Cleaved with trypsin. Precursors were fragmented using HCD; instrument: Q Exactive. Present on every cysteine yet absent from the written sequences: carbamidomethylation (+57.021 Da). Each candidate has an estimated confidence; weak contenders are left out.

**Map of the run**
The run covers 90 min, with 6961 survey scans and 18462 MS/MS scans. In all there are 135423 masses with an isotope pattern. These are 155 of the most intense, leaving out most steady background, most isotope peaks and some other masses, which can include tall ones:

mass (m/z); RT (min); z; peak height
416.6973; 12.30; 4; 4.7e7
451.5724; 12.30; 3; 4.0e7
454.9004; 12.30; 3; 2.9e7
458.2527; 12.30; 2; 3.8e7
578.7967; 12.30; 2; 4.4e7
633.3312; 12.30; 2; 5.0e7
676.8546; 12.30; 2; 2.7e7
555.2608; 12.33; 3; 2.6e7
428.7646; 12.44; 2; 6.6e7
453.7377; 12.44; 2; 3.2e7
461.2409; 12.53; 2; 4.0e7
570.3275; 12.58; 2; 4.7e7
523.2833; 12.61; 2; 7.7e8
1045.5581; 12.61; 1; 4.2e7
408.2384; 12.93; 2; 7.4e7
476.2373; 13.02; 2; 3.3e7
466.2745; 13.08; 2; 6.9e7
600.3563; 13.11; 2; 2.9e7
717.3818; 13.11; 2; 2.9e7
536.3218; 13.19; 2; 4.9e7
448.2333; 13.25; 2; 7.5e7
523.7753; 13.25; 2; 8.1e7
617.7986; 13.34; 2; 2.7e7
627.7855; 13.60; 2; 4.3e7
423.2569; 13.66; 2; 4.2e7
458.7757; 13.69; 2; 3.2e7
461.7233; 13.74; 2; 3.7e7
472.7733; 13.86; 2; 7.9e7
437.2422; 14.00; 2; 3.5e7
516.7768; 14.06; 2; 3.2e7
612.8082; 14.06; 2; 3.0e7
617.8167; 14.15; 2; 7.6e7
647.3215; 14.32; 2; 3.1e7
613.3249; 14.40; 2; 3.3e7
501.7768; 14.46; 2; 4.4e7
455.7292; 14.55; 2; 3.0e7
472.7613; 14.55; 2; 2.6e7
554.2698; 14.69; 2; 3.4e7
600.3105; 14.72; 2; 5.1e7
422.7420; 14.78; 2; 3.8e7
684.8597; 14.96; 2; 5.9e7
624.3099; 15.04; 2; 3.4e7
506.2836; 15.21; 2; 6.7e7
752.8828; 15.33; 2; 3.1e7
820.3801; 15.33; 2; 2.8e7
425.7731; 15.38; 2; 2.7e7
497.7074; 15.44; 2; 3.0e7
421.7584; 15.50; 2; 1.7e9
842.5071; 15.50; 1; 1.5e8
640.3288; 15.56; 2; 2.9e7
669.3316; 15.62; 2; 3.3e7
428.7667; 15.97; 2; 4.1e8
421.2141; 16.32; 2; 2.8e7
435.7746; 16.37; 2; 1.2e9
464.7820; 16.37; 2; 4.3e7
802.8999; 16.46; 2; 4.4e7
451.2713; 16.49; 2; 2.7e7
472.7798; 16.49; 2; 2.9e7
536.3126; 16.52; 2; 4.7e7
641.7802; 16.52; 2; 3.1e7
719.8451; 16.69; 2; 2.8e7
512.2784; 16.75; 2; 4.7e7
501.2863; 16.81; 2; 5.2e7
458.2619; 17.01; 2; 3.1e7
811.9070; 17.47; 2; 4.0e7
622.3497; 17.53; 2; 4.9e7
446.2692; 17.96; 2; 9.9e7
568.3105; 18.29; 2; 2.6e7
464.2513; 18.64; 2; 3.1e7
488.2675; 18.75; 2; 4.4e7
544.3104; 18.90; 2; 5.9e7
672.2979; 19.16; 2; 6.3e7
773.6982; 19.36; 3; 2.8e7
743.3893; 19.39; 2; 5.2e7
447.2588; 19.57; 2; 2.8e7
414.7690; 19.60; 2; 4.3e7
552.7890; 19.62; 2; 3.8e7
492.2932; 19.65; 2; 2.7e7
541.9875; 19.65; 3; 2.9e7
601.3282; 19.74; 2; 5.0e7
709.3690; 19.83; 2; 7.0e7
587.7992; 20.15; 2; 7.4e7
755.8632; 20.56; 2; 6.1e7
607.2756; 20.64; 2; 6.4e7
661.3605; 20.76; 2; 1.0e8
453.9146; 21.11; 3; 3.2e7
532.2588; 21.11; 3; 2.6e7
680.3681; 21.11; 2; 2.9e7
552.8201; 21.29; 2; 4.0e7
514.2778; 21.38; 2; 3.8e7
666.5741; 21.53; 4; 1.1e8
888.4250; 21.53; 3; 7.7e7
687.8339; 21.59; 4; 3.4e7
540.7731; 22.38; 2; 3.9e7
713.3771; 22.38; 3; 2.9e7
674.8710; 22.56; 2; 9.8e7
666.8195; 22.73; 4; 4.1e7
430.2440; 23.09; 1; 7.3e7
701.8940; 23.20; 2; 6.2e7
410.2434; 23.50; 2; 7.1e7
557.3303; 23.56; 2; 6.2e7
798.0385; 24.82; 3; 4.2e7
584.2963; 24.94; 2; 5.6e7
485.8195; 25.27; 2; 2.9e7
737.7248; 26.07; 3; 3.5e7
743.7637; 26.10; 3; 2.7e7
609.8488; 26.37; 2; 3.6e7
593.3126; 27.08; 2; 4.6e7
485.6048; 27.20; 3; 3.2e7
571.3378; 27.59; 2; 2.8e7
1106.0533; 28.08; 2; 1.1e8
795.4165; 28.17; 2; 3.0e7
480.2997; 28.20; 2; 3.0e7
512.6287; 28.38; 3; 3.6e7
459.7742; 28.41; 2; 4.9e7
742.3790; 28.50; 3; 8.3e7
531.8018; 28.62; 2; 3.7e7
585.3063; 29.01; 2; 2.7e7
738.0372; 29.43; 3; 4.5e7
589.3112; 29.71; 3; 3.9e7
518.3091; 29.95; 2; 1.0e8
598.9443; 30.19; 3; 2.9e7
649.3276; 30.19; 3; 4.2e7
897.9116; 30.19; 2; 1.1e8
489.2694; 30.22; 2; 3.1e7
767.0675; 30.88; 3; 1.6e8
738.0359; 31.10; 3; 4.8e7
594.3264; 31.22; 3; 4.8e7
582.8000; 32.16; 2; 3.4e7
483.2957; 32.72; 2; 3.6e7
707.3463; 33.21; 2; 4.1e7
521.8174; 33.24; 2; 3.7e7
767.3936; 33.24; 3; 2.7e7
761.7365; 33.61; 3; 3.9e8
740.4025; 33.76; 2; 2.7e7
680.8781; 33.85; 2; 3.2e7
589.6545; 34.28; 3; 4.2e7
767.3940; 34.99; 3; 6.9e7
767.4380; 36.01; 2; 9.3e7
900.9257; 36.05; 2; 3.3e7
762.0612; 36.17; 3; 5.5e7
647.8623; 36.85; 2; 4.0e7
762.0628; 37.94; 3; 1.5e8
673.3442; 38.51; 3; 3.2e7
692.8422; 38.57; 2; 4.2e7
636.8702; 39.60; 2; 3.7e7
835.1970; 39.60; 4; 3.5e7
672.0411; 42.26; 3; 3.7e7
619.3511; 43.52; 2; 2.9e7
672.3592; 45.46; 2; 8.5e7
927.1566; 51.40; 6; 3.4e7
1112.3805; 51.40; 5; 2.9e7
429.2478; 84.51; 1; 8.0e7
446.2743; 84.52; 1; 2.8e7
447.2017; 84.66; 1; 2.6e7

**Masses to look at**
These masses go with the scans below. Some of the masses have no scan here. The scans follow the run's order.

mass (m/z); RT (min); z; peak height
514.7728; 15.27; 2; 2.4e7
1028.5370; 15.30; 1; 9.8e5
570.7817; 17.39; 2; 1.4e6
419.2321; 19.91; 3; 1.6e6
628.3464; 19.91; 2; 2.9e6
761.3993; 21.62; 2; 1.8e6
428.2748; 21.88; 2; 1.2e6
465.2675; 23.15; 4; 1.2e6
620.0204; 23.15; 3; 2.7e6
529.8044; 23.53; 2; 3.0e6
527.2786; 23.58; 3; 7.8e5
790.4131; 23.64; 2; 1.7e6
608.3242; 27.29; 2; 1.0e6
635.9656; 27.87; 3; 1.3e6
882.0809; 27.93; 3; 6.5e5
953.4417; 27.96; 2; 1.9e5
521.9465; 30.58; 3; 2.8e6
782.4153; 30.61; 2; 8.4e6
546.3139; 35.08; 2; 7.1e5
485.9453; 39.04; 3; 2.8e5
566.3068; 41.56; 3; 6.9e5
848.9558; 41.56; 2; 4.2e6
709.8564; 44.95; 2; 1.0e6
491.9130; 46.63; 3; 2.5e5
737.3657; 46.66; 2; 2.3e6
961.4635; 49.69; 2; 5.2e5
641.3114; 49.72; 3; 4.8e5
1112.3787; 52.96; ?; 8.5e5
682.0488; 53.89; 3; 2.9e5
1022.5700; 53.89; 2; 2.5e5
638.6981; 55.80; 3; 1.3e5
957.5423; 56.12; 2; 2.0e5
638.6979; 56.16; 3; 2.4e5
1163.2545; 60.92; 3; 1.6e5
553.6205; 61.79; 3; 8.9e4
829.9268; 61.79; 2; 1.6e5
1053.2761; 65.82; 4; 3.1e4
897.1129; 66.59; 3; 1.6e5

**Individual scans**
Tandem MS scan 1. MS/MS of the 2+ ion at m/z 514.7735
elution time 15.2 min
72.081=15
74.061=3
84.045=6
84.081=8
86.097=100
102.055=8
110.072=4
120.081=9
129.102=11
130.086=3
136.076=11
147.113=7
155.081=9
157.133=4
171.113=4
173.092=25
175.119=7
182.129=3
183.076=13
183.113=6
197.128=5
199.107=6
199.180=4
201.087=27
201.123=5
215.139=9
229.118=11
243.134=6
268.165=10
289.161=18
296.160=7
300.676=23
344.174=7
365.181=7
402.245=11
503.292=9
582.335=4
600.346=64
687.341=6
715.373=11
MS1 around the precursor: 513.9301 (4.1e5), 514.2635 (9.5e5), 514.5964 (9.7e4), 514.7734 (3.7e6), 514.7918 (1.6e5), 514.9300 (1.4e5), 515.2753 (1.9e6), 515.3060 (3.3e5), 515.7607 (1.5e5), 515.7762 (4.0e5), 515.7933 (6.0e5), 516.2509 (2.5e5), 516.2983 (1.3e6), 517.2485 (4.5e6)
Annotation:
ion	m/z
y1	175.12
y3	289.16
y4	402.25
y5	503.29
y6	600.35
y6++	300.68
y7	715.37
b2	201.09
y6-H2O	582.34
b2-H2O	183.08
b3-H2O	296.16
a1	102.06
a2	173.09
internal-LG	171.11
internal-TL-H2O	197.13
internal-PT	199.11
internal-ID-CO	201.12
internal-TL	215.14
internal-ID	229.12
immonium T	74.06
immonium E-H2O	84.05
immonium L/I	86.10
Match: EAIDPTLGGR
Match confidence: 0.99

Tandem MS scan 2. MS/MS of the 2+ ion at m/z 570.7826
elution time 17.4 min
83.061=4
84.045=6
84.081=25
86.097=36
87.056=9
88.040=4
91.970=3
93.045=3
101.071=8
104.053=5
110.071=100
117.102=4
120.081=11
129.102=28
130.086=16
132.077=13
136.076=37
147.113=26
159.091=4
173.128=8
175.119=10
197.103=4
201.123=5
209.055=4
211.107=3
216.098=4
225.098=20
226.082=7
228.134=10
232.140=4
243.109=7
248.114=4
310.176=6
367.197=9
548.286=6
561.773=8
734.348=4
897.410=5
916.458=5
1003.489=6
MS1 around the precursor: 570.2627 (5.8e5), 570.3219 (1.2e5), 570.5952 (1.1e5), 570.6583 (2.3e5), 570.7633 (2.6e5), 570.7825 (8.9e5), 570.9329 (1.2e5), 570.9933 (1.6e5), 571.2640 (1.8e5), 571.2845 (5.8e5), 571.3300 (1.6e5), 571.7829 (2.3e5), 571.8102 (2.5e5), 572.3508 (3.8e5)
Annotation:
ion	m/z
y1	147.11
y2	310.18
y3	367.20
y8	916.46
y9	1003.49
b2	225.10
y1-H2O	129.10
y1-NH3	130.09
a2	197.10
precursor-H2O++	561.77
internal-SL-CO	173.13
internal-SL	201.12
immonium K-NH3	84.08
immonium L/I	86.10
immonium M	104.05
immonium H	110.07
immonium F	120.08
immonium Y	136.08
Match: HSAMFSLGYK
Match confidence: 0.99

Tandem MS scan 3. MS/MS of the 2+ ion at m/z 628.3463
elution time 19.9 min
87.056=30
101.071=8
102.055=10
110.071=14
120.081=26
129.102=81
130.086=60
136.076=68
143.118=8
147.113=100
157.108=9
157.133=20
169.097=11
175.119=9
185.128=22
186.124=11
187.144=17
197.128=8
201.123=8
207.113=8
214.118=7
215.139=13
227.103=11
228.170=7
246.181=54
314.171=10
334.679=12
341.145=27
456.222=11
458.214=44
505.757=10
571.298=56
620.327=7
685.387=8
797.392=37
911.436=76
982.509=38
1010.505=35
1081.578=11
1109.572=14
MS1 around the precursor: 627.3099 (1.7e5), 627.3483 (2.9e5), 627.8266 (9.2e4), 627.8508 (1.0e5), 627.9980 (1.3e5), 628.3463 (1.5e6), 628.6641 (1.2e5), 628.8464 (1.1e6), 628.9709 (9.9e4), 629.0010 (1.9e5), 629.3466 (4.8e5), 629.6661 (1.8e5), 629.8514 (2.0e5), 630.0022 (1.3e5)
Annotation:
ion	m/z
y1	147.11
y2	246.18
y6	685.39
b3	458.21
b4	571.30
b5++	334.68
b6	797.39
b7	911.44
b7++	456.22
b8	1010.51
b8++	505.76
b9	1109.57
y1-H2O	129.10
y1-NH3	130.09
y2-H2O	228.17
a8	982.51
a9	1081.58
internal-NV-CO	186.12
internal-NV	214.12
internal-PE	227.10
internal-PEN	341.15
immonium N	87.06
immonium E	102.06
Match: RWN[Deamidated]LPENVVK
Match confidence: 0.98

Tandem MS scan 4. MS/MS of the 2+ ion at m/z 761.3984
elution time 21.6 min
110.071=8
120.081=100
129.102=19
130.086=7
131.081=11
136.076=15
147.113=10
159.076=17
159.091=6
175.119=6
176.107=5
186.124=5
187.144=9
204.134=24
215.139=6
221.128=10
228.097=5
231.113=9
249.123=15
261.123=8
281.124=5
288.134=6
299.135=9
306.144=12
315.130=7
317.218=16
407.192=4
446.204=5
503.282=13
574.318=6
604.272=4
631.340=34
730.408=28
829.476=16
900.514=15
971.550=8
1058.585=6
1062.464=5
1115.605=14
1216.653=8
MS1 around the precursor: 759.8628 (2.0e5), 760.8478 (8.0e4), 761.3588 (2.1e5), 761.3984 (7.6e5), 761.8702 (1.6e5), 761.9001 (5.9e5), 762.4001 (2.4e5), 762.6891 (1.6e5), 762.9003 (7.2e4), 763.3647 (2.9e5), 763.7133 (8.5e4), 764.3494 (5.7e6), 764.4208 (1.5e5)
Annotation:
ion	m/z
y1	147.11
y2	204.13
y3	317.22
y5	503.28
y6	574.32
y7	631.34
y8	730.41
y9	829.48
y10	900.51
y11	971.55
y12	1058.59
y13	1115.61
y14	1216.65
b2	159.08
b3	306.14
b4	407.19
y1-H2O	129.10
y1-NH3	130.09
y2-H2O	186.12
b3-H2O	288.13
b5-H2O	446.20
b7-H2O	604.27
a2	131.08
internal-FT-CO	221.13
internal-FT-H2O	231.11
internal-FT	249.12
internal-GAGE	315.13
immonium F	120.08
Match: SAFTGSAAVVGAGEIGK
Match confidence: 0.99

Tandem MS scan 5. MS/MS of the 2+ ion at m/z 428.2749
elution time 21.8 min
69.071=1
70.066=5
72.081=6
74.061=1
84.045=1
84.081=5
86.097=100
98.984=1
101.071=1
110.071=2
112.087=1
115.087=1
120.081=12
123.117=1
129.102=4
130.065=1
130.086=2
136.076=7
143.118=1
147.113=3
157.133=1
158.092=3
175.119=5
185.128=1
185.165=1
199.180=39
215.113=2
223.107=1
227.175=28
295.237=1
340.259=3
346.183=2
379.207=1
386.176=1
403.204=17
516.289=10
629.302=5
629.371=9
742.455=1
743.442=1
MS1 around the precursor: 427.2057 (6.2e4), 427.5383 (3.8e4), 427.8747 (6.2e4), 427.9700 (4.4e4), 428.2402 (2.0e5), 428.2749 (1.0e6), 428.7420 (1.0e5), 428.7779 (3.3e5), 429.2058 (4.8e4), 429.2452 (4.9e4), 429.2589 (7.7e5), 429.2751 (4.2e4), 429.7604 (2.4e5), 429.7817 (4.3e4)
Annotation:
ion	m/z
y1	175.12
y4	346.18
y5	403.20
y6	516.29
y7	629.37
y8	742.46
b2	227.18
b3	340.26
y1-NH3	158.09
y2-NH3	215.11
y5-NH3	386.18
a2	199.18
immonium L/I	86.10
immonium R-NH3	112.09
Match: ILLLGGGGR
Match confidence: 0.99

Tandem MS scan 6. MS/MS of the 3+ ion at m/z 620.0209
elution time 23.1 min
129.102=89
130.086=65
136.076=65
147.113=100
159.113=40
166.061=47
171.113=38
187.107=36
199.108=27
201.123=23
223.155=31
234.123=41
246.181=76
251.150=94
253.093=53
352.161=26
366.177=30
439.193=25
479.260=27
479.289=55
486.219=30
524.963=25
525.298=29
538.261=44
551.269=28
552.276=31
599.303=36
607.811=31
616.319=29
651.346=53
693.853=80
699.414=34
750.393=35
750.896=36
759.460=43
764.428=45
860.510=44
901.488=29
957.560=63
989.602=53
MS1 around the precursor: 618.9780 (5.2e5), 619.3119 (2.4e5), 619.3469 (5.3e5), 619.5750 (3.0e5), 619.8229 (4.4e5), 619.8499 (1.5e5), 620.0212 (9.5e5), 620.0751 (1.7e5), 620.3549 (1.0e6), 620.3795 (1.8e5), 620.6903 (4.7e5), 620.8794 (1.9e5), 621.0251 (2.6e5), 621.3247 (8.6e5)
Annotation:
ion	m/z
y1	147.11
y2	246.18
y7	759.46
y8	860.51
y9	957.56
y9++	479.29
y14+++	524.96
b2	187.11
b5	538.26
b6	651.35
b7	764.43
b8	901.49
b13++	693.85
b14++	750.39
y1-H2O	129.10
y1-NH3	130.09
a2	159.11
internal-PT-CO	171.11
internal-PT	199.11
internal-IH-CO	223.16
internal-IH	251.15
internal-HD	253.09
internal-VHD	352.16
internal-HDI	366.18
internal-SVHD	439.19
internal-HDII	479.26
internal-PTTGE	486.22
internal-PTTGEL	599.30
y14+++ isotope	525.30
b14++ isotope	750.90
Match: VSVHDIIHPTTGELIVK
Match confidence: 0.99

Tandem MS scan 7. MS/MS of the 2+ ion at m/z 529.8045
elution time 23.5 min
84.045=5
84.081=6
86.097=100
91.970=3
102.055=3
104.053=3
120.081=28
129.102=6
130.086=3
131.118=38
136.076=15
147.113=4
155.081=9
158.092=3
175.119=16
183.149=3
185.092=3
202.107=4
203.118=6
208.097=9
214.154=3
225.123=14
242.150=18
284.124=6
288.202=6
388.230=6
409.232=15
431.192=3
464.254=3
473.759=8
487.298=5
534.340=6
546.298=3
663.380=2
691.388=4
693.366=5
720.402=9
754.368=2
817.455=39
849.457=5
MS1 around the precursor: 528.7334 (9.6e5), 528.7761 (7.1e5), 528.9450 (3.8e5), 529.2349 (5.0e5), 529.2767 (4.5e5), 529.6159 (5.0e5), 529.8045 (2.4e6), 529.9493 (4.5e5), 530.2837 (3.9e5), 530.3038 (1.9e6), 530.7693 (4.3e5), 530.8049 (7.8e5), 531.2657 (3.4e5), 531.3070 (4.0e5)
Annotation:
ion	m/z
y1	175.12
y2	288.20
y4	534.34
y5	663.38
y6	720.40
y7	817.46
y7++	409.23
b2	242.15
y1-NH3	158.09
y8-H2O++	464.25
b2-NH3	225.12
a2	214.15
internal-PG	155.08
internal-PGE	284.12
internal-PGEF	431.19
immonium E-H2O	84.05
immonium L/I	86.10
immonium E	102.06
immonium F	120.08
Match: LQPGEFVIR
Match confidence: 0.95

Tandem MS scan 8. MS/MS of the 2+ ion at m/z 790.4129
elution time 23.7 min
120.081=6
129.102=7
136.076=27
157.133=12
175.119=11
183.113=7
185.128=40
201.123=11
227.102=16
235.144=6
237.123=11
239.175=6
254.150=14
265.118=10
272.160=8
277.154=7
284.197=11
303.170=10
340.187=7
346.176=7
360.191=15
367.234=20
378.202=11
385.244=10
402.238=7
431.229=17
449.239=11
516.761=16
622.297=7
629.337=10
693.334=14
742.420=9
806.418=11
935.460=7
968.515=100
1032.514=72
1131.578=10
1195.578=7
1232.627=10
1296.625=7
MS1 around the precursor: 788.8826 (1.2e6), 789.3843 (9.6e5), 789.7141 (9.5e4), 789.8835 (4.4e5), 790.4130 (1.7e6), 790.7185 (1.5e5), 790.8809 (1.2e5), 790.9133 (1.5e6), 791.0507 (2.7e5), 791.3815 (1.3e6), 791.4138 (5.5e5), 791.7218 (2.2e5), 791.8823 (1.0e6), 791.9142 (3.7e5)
Annotation:
ion	m/z
y1	175.12
y5	622.30
y6	693.33
y7	806.42
y8	935.46
y9	1032.51
y9++	516.76
y10	1195.58
y11	1296.63
b2	185.13
b3	284.20
b4	385.24
y6-CH4SO	629.34
y7-CH4SO	742.42
y9-CH4SO	968.52
y10-CH4SO	1131.58
y11-CH4SO	1232.63
b4-H2O	367.23
a2	157.13
internal-VT-H2O	183.11
internal-VT	201.12
internal-PE	227.10
internal-TY-CO	237.12
internal-AVT-H2O	254.15
internal-TY	265.12
internal-AVT	272.16
internal-PEI	340.19
immonium Y	136.08
Match: LAVTYPEIAAM[Oxidation]QTR
Match confidence: 0.99

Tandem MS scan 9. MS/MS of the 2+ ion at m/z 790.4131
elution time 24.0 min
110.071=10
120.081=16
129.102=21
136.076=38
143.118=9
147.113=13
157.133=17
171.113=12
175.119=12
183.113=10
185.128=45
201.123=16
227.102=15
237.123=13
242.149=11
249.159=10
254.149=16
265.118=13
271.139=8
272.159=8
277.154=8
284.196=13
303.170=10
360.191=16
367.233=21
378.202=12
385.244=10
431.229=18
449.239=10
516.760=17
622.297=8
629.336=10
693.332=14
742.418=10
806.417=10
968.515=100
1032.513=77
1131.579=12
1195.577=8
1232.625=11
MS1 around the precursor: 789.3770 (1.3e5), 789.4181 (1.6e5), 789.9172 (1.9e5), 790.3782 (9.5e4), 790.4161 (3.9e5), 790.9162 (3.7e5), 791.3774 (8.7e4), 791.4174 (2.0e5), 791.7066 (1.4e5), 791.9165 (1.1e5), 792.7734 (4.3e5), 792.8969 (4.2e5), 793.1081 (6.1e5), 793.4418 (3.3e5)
Same precursor as scan 8 and at about the same time. Recurring here: scan 8's b4, y1, y5, y6, y7, y9, y9++ and y10.
Annotation:
ion	m/z
y1	175.12
y5	622.30
y6	693.33
y7	806.42
y9	1032.51
y9++	516.76
y10	1195.58
b2	185.13
b3	284.20
b4	385.24
y6-CH4SO	629.34
y7-CH4SO	742.42
y9-CH4SO	968.52
y10-CH4SO	1131.58
y11-CH4SO	1232.63
b4-H2O	367.23
a2	157.13
internal-AV-CO	143.12
internal-AV	171.11
internal-VT-H2O	183.11
internal-VT	201.12
internal-PE	227.10
internal-TY-CO	237.12
internal-AVT-H2O	254.15
internal-TY	265.12
internal-AVT	272.16
immonium Y	136.08
Match: LAVTYPEIAAM[Oxidation]QTR
Match confidence: 0.99

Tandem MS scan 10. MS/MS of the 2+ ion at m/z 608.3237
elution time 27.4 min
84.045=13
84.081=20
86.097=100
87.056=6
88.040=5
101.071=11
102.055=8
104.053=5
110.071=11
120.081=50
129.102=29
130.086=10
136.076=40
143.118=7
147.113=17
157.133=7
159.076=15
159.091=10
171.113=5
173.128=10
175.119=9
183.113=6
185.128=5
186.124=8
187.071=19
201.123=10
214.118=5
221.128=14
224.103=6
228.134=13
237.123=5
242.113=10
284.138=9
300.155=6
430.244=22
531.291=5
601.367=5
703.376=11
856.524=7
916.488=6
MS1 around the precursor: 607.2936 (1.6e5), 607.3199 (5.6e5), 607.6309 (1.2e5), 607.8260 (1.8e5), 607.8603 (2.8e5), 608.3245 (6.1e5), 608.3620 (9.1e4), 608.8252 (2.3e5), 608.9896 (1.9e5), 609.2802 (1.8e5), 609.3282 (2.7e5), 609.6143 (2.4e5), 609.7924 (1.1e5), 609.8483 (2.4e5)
Annotation:
ion	m/z
y1	147.11
y3	430.24
y4	531.29
y6	703.38
y8	916.49
b2	187.07
b3	300.16
y1-H2O	129.10
y1-NH3	130.09
a1	88.04
a2	159.08
internal-AL-CO	157.13
internal-VT-CO	173.13
internal-VT-H2O	183.11
internal-AL	185.13
internal-NV-CO	186.12
internal-VT	201.12
internal-NV	214.12
internal-LN	228.13
internal-PW	284.14
immonium K-NH3	84.08
immonium L/I	86.10
immonium N	87.06
immonium W	159.09
Match: N[Deamidated]ALNVTATPWK
Match confidence: 0.98

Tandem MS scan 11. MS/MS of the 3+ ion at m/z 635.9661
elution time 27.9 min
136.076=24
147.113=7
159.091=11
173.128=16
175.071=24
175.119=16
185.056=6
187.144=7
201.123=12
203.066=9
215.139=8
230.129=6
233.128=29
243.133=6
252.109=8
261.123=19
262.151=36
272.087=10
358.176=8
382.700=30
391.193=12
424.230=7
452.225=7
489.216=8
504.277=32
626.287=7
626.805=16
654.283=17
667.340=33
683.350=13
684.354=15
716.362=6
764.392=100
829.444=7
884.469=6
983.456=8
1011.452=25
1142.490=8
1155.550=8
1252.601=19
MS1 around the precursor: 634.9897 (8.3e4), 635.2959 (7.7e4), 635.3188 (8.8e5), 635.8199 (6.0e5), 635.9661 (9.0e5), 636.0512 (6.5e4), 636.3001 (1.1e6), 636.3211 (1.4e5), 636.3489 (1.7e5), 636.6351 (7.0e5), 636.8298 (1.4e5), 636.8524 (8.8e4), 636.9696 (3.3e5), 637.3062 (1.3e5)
Annotation:
ion	m/z
y1	175.12
y2	262.15
y3	391.19
y4	504.28
y5	667.34
y6	764.39
y6++	382.70
y9	1155.55
y10	1252.60
y10++	626.81
b2	203.07
b6	654.28
b9	1011.45
b10	1142.49
b2-H2O	185.06
b3-H2O	272.09
a2	175.07
a6	626.29
a9	983.46
internal-SL-CO	173.13
internal-SL	201.12
internal-LE-CO	215.14
internal-PY-CO	233.13
internal-LE	243.13
internal-NH	252.11
internal-PY	261.12
internal-PPY	358.18
internal-SLNH	452.23
internal-PPYM	489.22
immonium Y	136.08
Match: DSSLNHPPYMPYLESR
Match confidence: 0.99

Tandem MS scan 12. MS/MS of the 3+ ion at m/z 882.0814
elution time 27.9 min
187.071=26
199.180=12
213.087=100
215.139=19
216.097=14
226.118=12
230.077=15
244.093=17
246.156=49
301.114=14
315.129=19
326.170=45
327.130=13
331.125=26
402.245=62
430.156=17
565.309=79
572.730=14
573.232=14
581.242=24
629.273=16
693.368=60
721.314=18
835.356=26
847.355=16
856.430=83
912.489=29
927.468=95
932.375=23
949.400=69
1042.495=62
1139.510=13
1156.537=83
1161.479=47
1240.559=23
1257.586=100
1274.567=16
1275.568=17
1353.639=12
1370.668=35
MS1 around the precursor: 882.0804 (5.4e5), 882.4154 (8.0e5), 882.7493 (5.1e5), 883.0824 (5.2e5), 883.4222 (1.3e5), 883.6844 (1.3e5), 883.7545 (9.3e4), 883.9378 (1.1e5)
Annotation:
ion	m/z
y2	246.16
y4	402.25
y5	565.31
y6	693.37
y7	856.43
y8	927.47
y9	1042.50
y10	1156.54
y11	1257.59
y12	1370.67
b2	187.07
b3	315.13
b4	430.16
b6	721.31
b7	835.36
b8	949.40
b10	1161.48
b10++	581.24
b11	1274.57
y10-NH3	1139.51
y11-NH3	1240.56
y12-NH3	1353.64
b8-NH3	932.38
b10-NH3++	572.73
b11-NH3++	629.27
internal-PD	213.09
internal-LT	215.14
internal-TN	216.10
internal-ND	230.08
internal-QD	244.09
internal-NDA	301.11
internal-PDL	326.17
internal-NPD	327.13
internal-TND	331.13
b10-NH3++ isotope	573.23
b11 isotope	1275.57
Match: DAQDKYNNPDLLTNDAYQYGVAR
Match confidence: 0.99

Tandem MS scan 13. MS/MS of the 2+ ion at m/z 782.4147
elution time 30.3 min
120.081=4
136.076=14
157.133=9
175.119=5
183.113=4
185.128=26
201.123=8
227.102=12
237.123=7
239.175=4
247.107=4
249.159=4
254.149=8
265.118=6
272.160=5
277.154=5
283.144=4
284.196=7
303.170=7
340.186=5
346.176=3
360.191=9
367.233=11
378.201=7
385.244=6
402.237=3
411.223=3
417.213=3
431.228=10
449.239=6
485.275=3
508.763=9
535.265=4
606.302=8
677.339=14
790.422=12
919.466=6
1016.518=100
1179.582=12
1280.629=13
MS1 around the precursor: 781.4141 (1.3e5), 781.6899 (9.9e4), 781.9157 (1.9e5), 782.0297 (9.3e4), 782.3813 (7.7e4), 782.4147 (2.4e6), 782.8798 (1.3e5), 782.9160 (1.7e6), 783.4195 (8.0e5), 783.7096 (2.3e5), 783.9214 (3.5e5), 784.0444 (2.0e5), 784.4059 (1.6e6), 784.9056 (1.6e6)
Against scan 8, the neutral mass is about 16.00 Da lighter. The peaks in common include scan 8's b2, b3, b4 and y1. Shifted by that mass: that scan's y5 to 606.30, y6 to 677.34, y7 to 790.42, y8 to 919.47, y9 to 1016.52.
Annotation:
ion	m/z
y1	175.12
y4	535.27
y5	606.30
y6	677.34
y7	790.42
y8	919.47
y9	1016.52
y9++	508.76
y10	1179.58
y11	1280.63
b2	185.13
b3	284.20
b4	385.24
b4-H2O	367.23
a2	157.13
internal-VT-H2O	183.11
internal-VT	201.12
internal-PE	227.10
internal-TY-CO	237.12
internal-TY-H2O	247.11
internal-AVT-H2O	254.15
internal-TY	265.12
internal-AVT	272.16
internal-PEI	340.19
internal-PEIA	411.22
immonium Y	136.08
Match: LAVTYPEIAAMQTR
Match confidence: 0.99

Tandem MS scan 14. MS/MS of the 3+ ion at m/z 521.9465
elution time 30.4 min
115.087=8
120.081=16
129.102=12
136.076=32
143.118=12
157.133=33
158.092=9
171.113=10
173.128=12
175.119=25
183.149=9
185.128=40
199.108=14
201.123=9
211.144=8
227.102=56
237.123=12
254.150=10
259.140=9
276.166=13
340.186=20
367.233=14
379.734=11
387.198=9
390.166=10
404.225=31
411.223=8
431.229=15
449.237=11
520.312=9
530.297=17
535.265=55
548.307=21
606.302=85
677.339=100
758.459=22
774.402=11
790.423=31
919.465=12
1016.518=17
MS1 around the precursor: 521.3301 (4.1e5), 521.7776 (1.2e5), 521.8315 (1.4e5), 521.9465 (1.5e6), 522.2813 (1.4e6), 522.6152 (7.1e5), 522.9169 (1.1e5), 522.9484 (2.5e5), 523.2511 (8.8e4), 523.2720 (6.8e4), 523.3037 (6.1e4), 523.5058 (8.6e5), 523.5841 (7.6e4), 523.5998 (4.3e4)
Same neutral mass as scan 13, in a different charge state and at about the same time. Recurring here: scan 13's b2, y1, y4, y5, y6, y7, y8 and y9.
Annotation:
ion	m/z
y1	175.12
y2	276.17
y3	404.23
y4	535.27
y5	606.30
y6	677.34
y7	790.42
y8	919.47
y9	1016.52
b2	185.13
b5	548.31
b7	774.40
y1-NH3	158.09
y2-NH3	259.14
y3-NH3	387.20
b4-H2O	367.23
b5-H2O	530.30
a2	157.13
a5	520.31
internal-AV-CO	143.12
internal-AV	171.11
internal-VT-CO	173.13
internal-PE-CO	199.11
internal-VT	201.12
internal-PE	227.10
internal-PEI	340.19
internal-YPE	390.17
internal-PEIA	411.22
immonium Y	136.08
Match: LAVTYPEIAAMQTR
Match confidence: 0.99

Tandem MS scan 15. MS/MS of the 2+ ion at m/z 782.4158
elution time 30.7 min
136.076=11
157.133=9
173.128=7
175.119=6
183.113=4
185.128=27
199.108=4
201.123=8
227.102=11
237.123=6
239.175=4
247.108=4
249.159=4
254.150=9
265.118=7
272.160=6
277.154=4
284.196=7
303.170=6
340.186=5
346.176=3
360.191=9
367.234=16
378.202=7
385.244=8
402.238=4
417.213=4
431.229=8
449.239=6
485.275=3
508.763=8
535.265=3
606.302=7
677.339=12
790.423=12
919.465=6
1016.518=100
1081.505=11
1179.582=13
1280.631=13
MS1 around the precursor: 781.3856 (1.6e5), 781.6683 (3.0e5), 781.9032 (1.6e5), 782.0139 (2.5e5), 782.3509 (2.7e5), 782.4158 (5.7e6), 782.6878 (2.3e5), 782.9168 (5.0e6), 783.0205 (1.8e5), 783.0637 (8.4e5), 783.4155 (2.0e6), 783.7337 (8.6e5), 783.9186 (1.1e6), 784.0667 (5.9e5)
Same neutral mass as scan 14, at another charge and at about the same time. Shared peaks include that scan's b2, y1, y4, y5, y6, y7, y8 and y9.
Annotation:
ion	m/z
y1	175.12
y4	535.27
y5	606.30
y6	677.34
y7	790.42
y8	919.47
y9	1016.52
y9++	508.76
y10	1179.58
y11	1280.63
b2	185.13
b3	284.20
b4	385.24
b4-H2O	367.23
a2	157.13
internal-VT-CO	173.13
internal-VT-H2O	183.11
internal-PE-CO	199.11
internal-VT	201.12
internal-PE	227.10
internal-TY-CO	237.12
internal-TY-H2O	247.11
internal-AVT-H2O	254.15
internal-TY	265.12
internal-AVT	272.16
internal-PEI	340.19
immonium Y	136.08
Match: LAVTYPEIAAMQTR
Match confidence: 0.99

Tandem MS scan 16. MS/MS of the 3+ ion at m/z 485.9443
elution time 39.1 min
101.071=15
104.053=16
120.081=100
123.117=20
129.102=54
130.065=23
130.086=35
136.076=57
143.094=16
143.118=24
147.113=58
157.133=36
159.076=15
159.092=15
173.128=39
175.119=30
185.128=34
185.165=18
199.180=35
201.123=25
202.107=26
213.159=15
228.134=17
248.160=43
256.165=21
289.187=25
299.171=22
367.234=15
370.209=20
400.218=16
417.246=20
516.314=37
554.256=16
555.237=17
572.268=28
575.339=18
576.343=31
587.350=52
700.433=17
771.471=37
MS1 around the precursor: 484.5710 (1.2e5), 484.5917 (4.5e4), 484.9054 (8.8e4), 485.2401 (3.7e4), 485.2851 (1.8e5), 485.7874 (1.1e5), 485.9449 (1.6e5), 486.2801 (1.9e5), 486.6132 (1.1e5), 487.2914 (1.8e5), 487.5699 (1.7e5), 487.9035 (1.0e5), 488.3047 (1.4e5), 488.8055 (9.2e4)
Annotation: none made
Match: no confident match

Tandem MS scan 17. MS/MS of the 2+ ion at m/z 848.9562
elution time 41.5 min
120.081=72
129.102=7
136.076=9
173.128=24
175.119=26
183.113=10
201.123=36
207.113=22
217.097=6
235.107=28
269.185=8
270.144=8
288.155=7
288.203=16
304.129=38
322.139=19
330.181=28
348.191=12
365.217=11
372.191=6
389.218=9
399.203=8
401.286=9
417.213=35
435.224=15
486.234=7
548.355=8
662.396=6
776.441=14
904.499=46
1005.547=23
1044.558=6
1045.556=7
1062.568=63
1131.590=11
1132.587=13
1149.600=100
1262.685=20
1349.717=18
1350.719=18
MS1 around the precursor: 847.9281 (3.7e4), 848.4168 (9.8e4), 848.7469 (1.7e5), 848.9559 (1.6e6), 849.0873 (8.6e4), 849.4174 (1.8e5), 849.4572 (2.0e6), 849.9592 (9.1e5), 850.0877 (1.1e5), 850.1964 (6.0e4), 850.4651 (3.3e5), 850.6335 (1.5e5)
Annotation:
ion	m/z
y1	175.12
y2	288.20
y3	401.29
y4	548.36
y5	662.40
y6	776.44
y8	904.50
y9	1005.55
y10	1062.57
y11	1149.60
y12	1262.69
y13	1349.72
b2	201.12
b3	348.19
b4	435.22
y10-H2O	1044.56
y11-H2O	1131.59
b2-H2O	183.11
b3-H2O	330.18
b4-H2O	417.21
a2	173.13
internal-SF-CO	207.11
internal-SF-H2O	217.10
internal-SF	235.11
internal-SLS-H2O	270.14
internal-SLS	288.16
internal-SFS-H2O	304.13
internal-SFS	322.14
immonium F	120.08
y10-H2O isotope	1045.56
y11-H2O isotope	1132.59
y13 isotope	1350.72
Match: ISFSLSGTGANNFILR
Match confidence: 0.99

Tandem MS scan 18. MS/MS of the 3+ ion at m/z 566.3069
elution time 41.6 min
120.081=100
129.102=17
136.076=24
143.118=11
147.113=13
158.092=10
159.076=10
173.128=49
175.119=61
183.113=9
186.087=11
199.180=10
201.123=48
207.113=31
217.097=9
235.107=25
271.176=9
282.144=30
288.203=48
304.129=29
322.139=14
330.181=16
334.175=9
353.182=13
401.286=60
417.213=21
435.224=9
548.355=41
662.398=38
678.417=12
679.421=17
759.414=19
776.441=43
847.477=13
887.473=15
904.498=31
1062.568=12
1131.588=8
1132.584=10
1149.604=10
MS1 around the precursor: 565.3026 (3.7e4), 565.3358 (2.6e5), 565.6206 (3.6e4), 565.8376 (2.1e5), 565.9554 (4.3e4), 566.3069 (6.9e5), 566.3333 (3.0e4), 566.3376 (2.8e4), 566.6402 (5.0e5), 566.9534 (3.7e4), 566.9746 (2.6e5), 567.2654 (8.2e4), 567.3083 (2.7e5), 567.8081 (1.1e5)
The same neutral mass as scan 17, in a different charge state and at about the same time. Recurring here: that scan's y2, y3, y4, y5, y6, y8, y10 and y11.
Annotation:
ion	m/z
y1	175.12
y2	288.20
y3	401.29
y4	548.36
y5	662.40
y6	776.44
y7	847.48
y8	904.50
y10	1062.57
y11	1149.60
b2	201.12
b4	435.22
y1-NH3	158.09
y2-NH3	271.18
y6-NH3	759.41
y8-NH3	887.47
y11-H2O	1131.59
y11-NH3	1132.58
b2-H2O	183.11
b3-H2O	330.18
b4-H2O	417.21
a2	173.13
internal-GT	159.08
internal-AN	186.09
internal-SF-CO	207.11
internal-SF-H2O	217.10
internal-SF	235.11
internal-SFS-H2O	304.13
internal-SFS	322.14
immonium F	120.08
Match: ISFSLSGTGANNFILR
Match confidence: 0.99

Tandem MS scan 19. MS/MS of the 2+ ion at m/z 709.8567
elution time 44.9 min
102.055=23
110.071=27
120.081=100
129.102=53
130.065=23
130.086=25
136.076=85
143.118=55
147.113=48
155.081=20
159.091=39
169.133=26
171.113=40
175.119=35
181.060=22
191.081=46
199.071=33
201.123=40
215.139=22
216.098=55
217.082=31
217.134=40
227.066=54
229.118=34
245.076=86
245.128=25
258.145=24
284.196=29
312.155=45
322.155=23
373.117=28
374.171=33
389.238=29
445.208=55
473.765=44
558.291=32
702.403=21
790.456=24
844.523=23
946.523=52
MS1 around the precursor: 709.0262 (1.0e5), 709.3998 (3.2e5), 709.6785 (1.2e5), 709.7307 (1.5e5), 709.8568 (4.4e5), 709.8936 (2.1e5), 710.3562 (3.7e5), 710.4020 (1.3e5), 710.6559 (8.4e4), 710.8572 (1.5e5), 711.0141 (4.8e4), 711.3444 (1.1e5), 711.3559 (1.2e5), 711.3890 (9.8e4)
Annotation:
ion	m/z
y1	147.11
y3	389.24
y6	702.40
y8	946.52
y8++	473.77
b2	245.08
y1-H2O	129.10
y1-NH3	130.09
y2-H2O	258.15
b2-H2O	227.07
a1	102.06
a2	217.08
internal-PFE	374.17
internal-PFEA	445.21
internal-PFEAI	558.29
immonium F	120.08
Match: EDIDPFEAIIEK
Match confidence: 0.90

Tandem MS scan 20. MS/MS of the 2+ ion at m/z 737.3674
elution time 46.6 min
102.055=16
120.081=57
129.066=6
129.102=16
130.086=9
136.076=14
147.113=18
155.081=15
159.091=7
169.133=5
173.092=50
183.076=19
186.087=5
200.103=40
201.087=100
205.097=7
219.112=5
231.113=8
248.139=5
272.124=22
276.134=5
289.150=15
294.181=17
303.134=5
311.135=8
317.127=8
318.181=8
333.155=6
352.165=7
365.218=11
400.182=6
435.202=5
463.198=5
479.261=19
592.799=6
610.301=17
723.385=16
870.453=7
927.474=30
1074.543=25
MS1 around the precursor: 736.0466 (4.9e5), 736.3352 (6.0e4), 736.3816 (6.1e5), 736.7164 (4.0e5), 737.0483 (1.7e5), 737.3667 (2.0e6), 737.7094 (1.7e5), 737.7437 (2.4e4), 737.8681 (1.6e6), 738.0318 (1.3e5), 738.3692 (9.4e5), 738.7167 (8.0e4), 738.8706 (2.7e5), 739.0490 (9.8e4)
Annotation:
ion	m/z
y1	147.11
y2	294.18
y3	365.22
y4	479.26
y5	610.30
y6	723.39
y7	870.45
y8	927.47
y9	1074.54
b2	201.09
b3	272.12
b4	400.18
y1-H2O	129.10
y1-NH3	130.09
b2-H2O	183.08
a2	173.09
internal-NA	186.09
internal-AQ	200.10
internal-FG	205.10
internal-AF	219.11
internal-QF-CO	248.14
internal-QF	276.13
internal-MNA	317.13
internal-GFL	318.18
internal-QFG	333.16
internal-FGF	352.17
immonium E	102.06
immonium F	120.08
Match: AEAQFGFLMNAFK
Match confidence: 0.99

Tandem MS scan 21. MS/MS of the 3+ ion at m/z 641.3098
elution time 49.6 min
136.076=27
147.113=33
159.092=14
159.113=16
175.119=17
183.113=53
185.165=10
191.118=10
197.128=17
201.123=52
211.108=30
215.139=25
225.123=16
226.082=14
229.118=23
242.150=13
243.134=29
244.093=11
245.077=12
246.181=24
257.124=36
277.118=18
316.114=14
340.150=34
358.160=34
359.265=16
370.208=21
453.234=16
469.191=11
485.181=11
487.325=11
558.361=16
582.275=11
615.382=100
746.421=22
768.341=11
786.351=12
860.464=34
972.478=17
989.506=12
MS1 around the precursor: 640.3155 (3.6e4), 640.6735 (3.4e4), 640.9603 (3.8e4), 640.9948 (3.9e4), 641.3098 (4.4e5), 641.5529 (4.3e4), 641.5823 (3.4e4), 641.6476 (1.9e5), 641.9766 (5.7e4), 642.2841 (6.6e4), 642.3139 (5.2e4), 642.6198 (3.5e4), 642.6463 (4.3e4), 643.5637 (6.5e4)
Annotation:
ion	m/z
y1	147.11
y2	246.18
y3	359.27
y4	487.33
y5	558.36
y6	615.38
y7	746.42
y8	860.46
y9	989.51
b2	229.12
b3	358.16
b7	786.35
y9-NH3	972.48
b2-H2O	211.11
b3-H2O	340.15
b4-H2O	453.23
b5-H2O	582.28
b7-H2O	768.34
a2	201.12
internal-IE-CO	215.14
internal-IE-H2O	225.12
internal-EN-H2O	226.08
internal-QI	242.15
internal-IE	243.13
internal-EN	244.09
internal-ED	245.08
internal-GAQ	257.12
internal-FE	277.12
internal-EDA	316.11
internal-GAQI	370.21
Match: DIELEDAFENMGAQIVK
Match confidence: 0.90

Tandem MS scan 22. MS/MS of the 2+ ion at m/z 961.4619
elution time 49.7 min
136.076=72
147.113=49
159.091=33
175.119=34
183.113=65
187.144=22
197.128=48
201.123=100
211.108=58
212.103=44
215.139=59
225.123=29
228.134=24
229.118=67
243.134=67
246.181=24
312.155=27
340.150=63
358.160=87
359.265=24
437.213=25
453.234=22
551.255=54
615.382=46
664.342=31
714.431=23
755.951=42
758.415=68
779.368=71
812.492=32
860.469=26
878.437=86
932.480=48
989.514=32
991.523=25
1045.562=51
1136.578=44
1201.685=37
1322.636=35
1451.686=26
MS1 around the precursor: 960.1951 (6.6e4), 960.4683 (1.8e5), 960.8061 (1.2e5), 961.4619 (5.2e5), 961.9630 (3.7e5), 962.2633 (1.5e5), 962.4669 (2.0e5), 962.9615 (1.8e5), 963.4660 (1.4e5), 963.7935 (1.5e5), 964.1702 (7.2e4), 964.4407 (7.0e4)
Same neutral mass as scan 21, at another charge and at about the same time. Shared peaks include that scan's b2, b3, y1, y2, y3, y6, y8 and y9.
Annotation:
ion	m/z
y1	147.11
y2	246.18
y3	359.27
y6	615.38
y8	860.47
y9	989.51
y10	1136.58
y12	1322.64
y13	1451.69
b2	229.12
b3	358.16
b2-H2O	211.11
b3-H2O	340.15
b4-H2O	453.23
a2	201.12
Match: DIELEDAFENMGAQIVK
Match confidence: 0.99

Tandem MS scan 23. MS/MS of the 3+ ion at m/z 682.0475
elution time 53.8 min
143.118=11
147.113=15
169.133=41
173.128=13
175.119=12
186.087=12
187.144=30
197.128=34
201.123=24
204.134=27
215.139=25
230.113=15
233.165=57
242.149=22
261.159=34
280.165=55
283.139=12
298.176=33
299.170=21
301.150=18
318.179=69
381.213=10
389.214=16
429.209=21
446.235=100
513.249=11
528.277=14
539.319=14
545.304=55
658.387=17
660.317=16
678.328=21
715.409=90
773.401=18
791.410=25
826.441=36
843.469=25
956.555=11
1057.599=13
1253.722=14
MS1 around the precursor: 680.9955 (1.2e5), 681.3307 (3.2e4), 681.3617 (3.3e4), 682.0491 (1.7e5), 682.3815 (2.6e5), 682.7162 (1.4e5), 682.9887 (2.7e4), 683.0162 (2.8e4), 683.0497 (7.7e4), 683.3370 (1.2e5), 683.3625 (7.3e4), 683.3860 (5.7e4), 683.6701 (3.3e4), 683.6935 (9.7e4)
Annotation:
ion	m/z
y1	147.11
y2	204.13
y4	389.21
y5	446.24
y6	545.30
y7	658.39
y8	715.41
y9	843.47
y10	956.56
y11	1057.60
y13	1253.72
b2	261.16
b3	318.18
b7	678.33
b8	791.41
y3-NH3	301.15
y5-NH3	429.21
y6-NH3	528.28
y9-NH3	826.44
b7-H2O	660.32
b8-H2O	773.40
a2	233.17
internal-PV-CO	169.13
internal-VT-CO	173.13
internal-QG	186.09
internal-TL-CO	187.14
internal-PV	197.13
internal-VT	201.12
internal-TL	215.14
internal-TAG	230.11
internal-LQ	242.15
internal-PVT-H2O	280.17
internal-PVT	298.18
internal-LQG	299.17
internal-PVTLQ	539.32
Match: IFGMTAGLPVTLQGLVGANGK
Match confidence: 0.99

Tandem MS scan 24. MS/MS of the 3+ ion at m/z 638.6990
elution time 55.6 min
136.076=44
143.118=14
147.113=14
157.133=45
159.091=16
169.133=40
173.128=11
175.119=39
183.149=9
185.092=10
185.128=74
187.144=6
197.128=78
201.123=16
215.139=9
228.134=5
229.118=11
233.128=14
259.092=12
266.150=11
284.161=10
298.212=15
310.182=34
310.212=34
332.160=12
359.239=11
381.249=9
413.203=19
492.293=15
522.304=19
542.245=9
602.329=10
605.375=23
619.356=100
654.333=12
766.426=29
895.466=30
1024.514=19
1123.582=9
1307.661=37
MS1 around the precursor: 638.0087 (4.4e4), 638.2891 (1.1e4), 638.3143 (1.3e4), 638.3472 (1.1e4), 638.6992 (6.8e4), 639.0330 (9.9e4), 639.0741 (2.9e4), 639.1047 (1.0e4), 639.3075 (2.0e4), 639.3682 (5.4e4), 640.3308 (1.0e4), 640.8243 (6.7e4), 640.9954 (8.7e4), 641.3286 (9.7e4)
Annotation:
ion	m/z
y1	175.12
y3	359.24
y4	522.30
y5	619.36
y5++	310.18
y6	766.43
y7	895.47
y8	1024.51
y9	1123.58
y11	1307.66
y11++	654.33
b2	185.13
b3	298.21
y5-NH3	602.33
a2	157.13
internal-PV-CO	169.13
internal-PS	185.09
internal-PV	197.13
internal-VE-CO	201.12
internal-VE	229.12
internal-EE	259.09
internal-PSV-H2O	266.15
internal-PSV	284.16
internal-LPV	310.21
internal-PYA	332.16
internal-PSVE	413.20
internal-PSVEE	542.25
immonium Y	136.08
Match: ALLPVLPSVEEFPYAIR
Match confidence: 0.99

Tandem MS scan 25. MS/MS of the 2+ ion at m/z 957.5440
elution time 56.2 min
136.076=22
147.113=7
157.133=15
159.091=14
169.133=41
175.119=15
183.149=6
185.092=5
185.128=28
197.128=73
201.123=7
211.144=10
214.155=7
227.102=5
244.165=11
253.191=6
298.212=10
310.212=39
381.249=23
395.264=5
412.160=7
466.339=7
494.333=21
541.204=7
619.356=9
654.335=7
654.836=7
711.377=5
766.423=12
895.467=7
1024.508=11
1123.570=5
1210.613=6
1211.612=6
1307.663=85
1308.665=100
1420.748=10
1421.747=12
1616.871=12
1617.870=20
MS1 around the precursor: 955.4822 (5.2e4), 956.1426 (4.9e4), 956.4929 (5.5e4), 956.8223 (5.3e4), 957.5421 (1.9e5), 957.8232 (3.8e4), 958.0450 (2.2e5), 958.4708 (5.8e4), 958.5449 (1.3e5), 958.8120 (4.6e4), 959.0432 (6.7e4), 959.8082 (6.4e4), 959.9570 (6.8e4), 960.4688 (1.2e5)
Same neutral mass as scan 24, at another charge. The peaks in common include that scan's y1, y5, y6, y7, y8, y9, y11 and y11++.
Annotation:
ion	m/z
y1	175.12
y5	619.36
y6	766.42
y7	895.47
y8	1024.51
y9	1123.57
y10	1210.61
y11	1307.66
y11++	654.34
y12	1420.75
y14	1616.87
b2	185.13
b3	298.21
b4	395.26
b5	494.33
a2	157.13
a5	466.34
internal-LPV	310.21
immonium Y	136.08
y11++ isotope	654.84
y10 isotope	1211.61
y11 isotope	1308.67
y12 isotope	1421.75
y14 isotope	1617.87
Match: ALLPVLPSVEEFPYAIR
Match confidence: 0.99

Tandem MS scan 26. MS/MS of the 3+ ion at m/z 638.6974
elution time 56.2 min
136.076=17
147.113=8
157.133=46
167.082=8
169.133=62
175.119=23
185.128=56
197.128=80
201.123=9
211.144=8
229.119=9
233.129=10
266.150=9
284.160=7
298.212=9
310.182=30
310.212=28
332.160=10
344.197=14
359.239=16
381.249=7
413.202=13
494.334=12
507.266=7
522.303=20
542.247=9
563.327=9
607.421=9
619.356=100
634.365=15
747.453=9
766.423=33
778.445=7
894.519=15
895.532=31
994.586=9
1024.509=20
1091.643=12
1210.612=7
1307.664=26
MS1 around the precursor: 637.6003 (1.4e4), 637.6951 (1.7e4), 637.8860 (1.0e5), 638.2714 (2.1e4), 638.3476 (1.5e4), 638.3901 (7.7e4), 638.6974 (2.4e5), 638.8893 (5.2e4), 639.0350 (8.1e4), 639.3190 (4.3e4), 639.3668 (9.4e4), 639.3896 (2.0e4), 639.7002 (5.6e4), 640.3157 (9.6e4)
Same neutral mass as scan 25, at another charge and at about the same time. The peaks in common include that scan's b3, b5, y1, y5, y6, y8, y10 and y11.
Annotation:
ion	m/z
y1	175.12
y3	359.24
y4	522.30
y5	619.36
y5++	310.18
y6	766.42
y8	1024.51
y10	1210.61
y11	1307.66
b2	185.13
b3	298.21
b5	494.33
b6	607.42
a2	157.13
internal-PV-CO	169.13
internal-PV	197.13
internal-VE-CO	201.12
internal-LP	211.14
internal-VE	229.12
internal-PSV-H2O	266.15
internal-PSV	284.16
internal-LPV	310.21
internal-PYA	332.16
internal-PSVE	413.20
internal-PSVEE	542.25
immonium Y	136.08
Match: ALLPVLPSVEEFPYAIR
Match confidence: 0.99

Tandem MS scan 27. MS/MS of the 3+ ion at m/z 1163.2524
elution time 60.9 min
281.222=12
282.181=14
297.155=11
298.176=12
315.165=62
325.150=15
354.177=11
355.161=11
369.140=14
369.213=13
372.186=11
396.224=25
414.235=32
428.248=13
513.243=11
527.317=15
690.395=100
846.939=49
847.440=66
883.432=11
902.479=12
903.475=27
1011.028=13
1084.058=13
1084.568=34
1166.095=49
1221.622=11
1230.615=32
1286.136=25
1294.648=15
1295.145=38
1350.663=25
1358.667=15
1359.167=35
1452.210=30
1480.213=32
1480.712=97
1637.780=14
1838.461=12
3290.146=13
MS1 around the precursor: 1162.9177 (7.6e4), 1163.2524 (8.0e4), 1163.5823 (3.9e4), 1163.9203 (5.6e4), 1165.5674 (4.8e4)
Annotation:
ion	m/z
y6	690.40
y8	902.48
y15++	846.94
y19++	1084.06
y22++	1294.65
y23++	1359.17
y24++	1452.21
y25++	1480.71
y28++	1637.78
b4	414.24
b5	527.32
y21-NH3++	1221.62
y22-NH3++	1286.14
y23-NH3++	1350.66
b3-H2O	282.18
b4-H2O	396.22
internal-ISN-H2O	297.16
internal-ISN	315.17
internal-SNLG	372.19
internal-ISNL	428.25
y15++ isotope	847.44
y8 isotope	903.48
y19++ isotope	1084.57
y22++ isotope	1295.15
Match: VISNLGWEQ[Deamidated]EYFLVDESLYAARPDLMLTGR as its M+1 isotope
Match confidence: 0.90

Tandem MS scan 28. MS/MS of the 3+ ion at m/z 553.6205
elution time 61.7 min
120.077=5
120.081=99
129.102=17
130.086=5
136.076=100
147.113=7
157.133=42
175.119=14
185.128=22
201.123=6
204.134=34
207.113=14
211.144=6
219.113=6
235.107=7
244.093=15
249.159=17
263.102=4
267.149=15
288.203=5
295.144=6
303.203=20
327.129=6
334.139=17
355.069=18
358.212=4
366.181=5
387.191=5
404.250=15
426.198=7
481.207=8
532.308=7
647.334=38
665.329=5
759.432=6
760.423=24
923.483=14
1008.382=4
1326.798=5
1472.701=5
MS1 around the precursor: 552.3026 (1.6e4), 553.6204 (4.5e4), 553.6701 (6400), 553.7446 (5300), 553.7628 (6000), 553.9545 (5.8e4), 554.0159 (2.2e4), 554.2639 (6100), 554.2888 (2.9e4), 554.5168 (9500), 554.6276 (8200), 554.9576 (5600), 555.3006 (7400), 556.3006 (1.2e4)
Annotation:
ion	m/z
y1	147.11
y2	204.13
y3	303.20
y4	404.25
y5	532.31
y6	647.33
y7	760.42
y8	923.48
b2	185.13
b6	665.33
y1-H2O	129.10
y1-NH3	130.09
a2	157.13
internal-TV	201.12
internal-AY-CO	207.11
internal-FA	219.11
internal-AY	235.11
internal-DQ	244.09
internal-DF	263.10
internal-FF-CO	267.15
internal-FF	295.14
internal-ADF	334.14
internal-FFA	366.18
internal-ADFF	481.21
immonium F	120.08
immonium Y	136.08
Match: ALADFFAYLDQTVGK
Match confidence: 0.99

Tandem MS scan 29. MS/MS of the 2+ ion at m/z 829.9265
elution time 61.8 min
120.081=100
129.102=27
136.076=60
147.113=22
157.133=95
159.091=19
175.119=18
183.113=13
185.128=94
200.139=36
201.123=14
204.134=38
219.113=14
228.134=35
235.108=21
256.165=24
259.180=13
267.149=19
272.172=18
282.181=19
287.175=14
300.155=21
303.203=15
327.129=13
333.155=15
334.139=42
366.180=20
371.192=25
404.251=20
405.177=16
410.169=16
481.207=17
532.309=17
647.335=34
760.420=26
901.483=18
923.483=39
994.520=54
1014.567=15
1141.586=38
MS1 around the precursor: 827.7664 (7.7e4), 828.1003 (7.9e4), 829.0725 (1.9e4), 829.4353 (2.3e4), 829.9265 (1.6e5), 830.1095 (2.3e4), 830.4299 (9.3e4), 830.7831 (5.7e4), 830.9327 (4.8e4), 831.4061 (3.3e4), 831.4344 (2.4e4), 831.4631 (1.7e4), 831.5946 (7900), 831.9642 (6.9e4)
The same neutral mass as scan 28, at another charge and at about the same time. The peaks in common include scan 28's y1, y2, y3, y4, y5, y6, y7 and y8.
Annotation:
ion	m/z
y1	147.11
y2	204.13
y3	303.20
y4	404.25
y5	532.31
y6	647.34
y7	760.42
y8	923.48
y9	994.52
y10	1141.59
b2	185.13
b3	256.17
b4	371.19
y1-H2O	129.10
a2	157.13
internal-TV-H2O	183.11
internal-TV	201.12
internal-FA	219.11
internal-AY	235.11
internal-LAD	300.16
internal-ADF	334.14
internal-FFA	366.18
internal-DFF	410.17
internal-ADFF	481.21
immonium F	120.08
immonium Y	136.08
Match: ALADFFAYLDQTVGK
Match confidence: 0.99

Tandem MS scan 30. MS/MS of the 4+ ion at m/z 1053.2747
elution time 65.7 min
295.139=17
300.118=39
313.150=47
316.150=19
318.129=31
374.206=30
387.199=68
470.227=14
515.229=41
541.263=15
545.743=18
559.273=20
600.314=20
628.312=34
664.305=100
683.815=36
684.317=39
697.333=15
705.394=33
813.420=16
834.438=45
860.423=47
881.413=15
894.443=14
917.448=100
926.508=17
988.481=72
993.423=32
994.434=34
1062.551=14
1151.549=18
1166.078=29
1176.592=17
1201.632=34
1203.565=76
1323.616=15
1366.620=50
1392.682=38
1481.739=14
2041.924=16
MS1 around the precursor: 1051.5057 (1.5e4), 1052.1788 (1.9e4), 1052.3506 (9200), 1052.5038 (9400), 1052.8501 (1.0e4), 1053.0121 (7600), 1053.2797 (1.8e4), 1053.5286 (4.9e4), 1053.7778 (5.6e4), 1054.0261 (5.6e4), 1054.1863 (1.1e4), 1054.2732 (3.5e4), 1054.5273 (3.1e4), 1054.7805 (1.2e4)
Annotation:
ion	m/z
y6	705.39
y7	834.44
y9	1062.55
y10	1176.59
y15++	860.42
b10	993.42
b12	1203.57
b13	1366.62
internal-PTN-H2O	295.14
internal-PTN	313.15
internal-PLY	374.21
internal-PTNMA	515.23
internal-PTNMAL	628.31
b10 isotope	994.43
Match: GIGSFNSSQDPLYIIDGVPTNMALNTLNTNDIESMQVLK
Match confidence: 0.60
Alternative assignments: something unlisted, 0.40

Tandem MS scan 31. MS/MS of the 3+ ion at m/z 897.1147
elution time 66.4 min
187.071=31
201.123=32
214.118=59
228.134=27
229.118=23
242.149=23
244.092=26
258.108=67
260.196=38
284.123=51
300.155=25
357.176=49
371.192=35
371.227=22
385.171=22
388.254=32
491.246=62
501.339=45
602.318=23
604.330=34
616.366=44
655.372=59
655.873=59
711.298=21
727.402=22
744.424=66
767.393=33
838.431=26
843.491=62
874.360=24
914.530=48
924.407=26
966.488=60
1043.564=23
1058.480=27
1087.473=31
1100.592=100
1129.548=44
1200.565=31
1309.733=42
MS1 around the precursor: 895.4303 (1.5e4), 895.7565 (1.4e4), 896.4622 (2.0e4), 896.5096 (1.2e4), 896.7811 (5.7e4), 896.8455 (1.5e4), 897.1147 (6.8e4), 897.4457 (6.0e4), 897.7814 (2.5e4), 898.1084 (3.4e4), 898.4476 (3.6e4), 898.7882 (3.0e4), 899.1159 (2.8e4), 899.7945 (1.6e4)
Annotation:
ion	m/z
y5	491.25
y6	604.33
y7	767.39
y8	838.43
y10	966.49
y11	1129.55
b3	214.12
internal-GEG	244.09
internal-IGE	300.16
internal-IGEG	357.18
Match: GGVLDMETEVVSGLTAYGAAYIGEGTK as its M+1 isotope
Match confidence: 0.90

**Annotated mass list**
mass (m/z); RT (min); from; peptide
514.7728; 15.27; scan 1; EAIDPTLGGR
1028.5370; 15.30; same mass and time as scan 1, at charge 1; EAIDPTLGGR
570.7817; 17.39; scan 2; HSAMFSLGYK
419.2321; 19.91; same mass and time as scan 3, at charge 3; RWN[Deamidated]LPENVVK
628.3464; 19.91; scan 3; RWN[Deamidated]LPENVVK
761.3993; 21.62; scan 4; SAFTGSAAVVGAGEIGK
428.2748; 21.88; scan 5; ILLLGGGGR
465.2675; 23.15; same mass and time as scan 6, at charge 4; VSVHDIIHPTTGELIVK
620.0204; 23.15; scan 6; VSVHDIIHPTTGELIVK
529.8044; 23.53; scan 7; LQPGEFVIR
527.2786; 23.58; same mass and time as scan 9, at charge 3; LAVTYPEIAAM[Oxidation]QTR
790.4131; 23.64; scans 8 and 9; LAVTYPEIAAM[Oxidation]QTR
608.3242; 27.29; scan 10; N[Deamidated]ALNVTATPWK
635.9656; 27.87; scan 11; DSSLNHPPYMPYLESR
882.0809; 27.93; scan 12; DAQDKYNNPDLLTNDAYQYGVAR
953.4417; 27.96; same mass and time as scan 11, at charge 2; DSSLNHPPYMPYLESR
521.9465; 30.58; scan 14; LAVTYPEIAAMQTR
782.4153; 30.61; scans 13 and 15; LAVTYPEIAAMQTR
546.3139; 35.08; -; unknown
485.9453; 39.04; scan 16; unknown
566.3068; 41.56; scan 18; ISFSLSGTGANNFILR
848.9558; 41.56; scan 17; ISFSLSGTGANNFILR
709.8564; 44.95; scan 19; EDIDPFEAIIEK
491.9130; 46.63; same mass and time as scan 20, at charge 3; AEAQFGFLMNAFK
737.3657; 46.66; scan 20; AEAQFGFLMNAFK
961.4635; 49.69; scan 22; DIELEDAFENMGAQIVK
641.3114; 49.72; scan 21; DIELEDAFENMGAQIVK
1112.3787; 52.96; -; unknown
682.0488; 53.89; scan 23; IFGMTAGLPVTLQGLVGANGK
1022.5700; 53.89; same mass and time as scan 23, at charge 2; IFGMTAGLPVTLQGLVGANGK
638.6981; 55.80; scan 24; ALLPVLPSVEEFPYAIR
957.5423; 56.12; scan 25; ALLPVLPSVEEFPYAIR
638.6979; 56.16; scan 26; ALLPVLPSVEEFPYAIR
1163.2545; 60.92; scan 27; VISNLGWEQ[Deamidated]EYFLVDESLYAARPDLMLTGR as its M+1 isotope
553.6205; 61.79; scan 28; ALADFFAYLDQTVGK
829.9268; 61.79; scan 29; ALADFFAYLDQTVGK
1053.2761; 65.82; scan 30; GIGSFNSSQDPLYIIDGVPTNMALNTLNTNDIESMQVLK (uncertain)
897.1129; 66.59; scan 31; GGVLDMETEVVSGLTAYGAAYIGEGTK as its M+1 isotope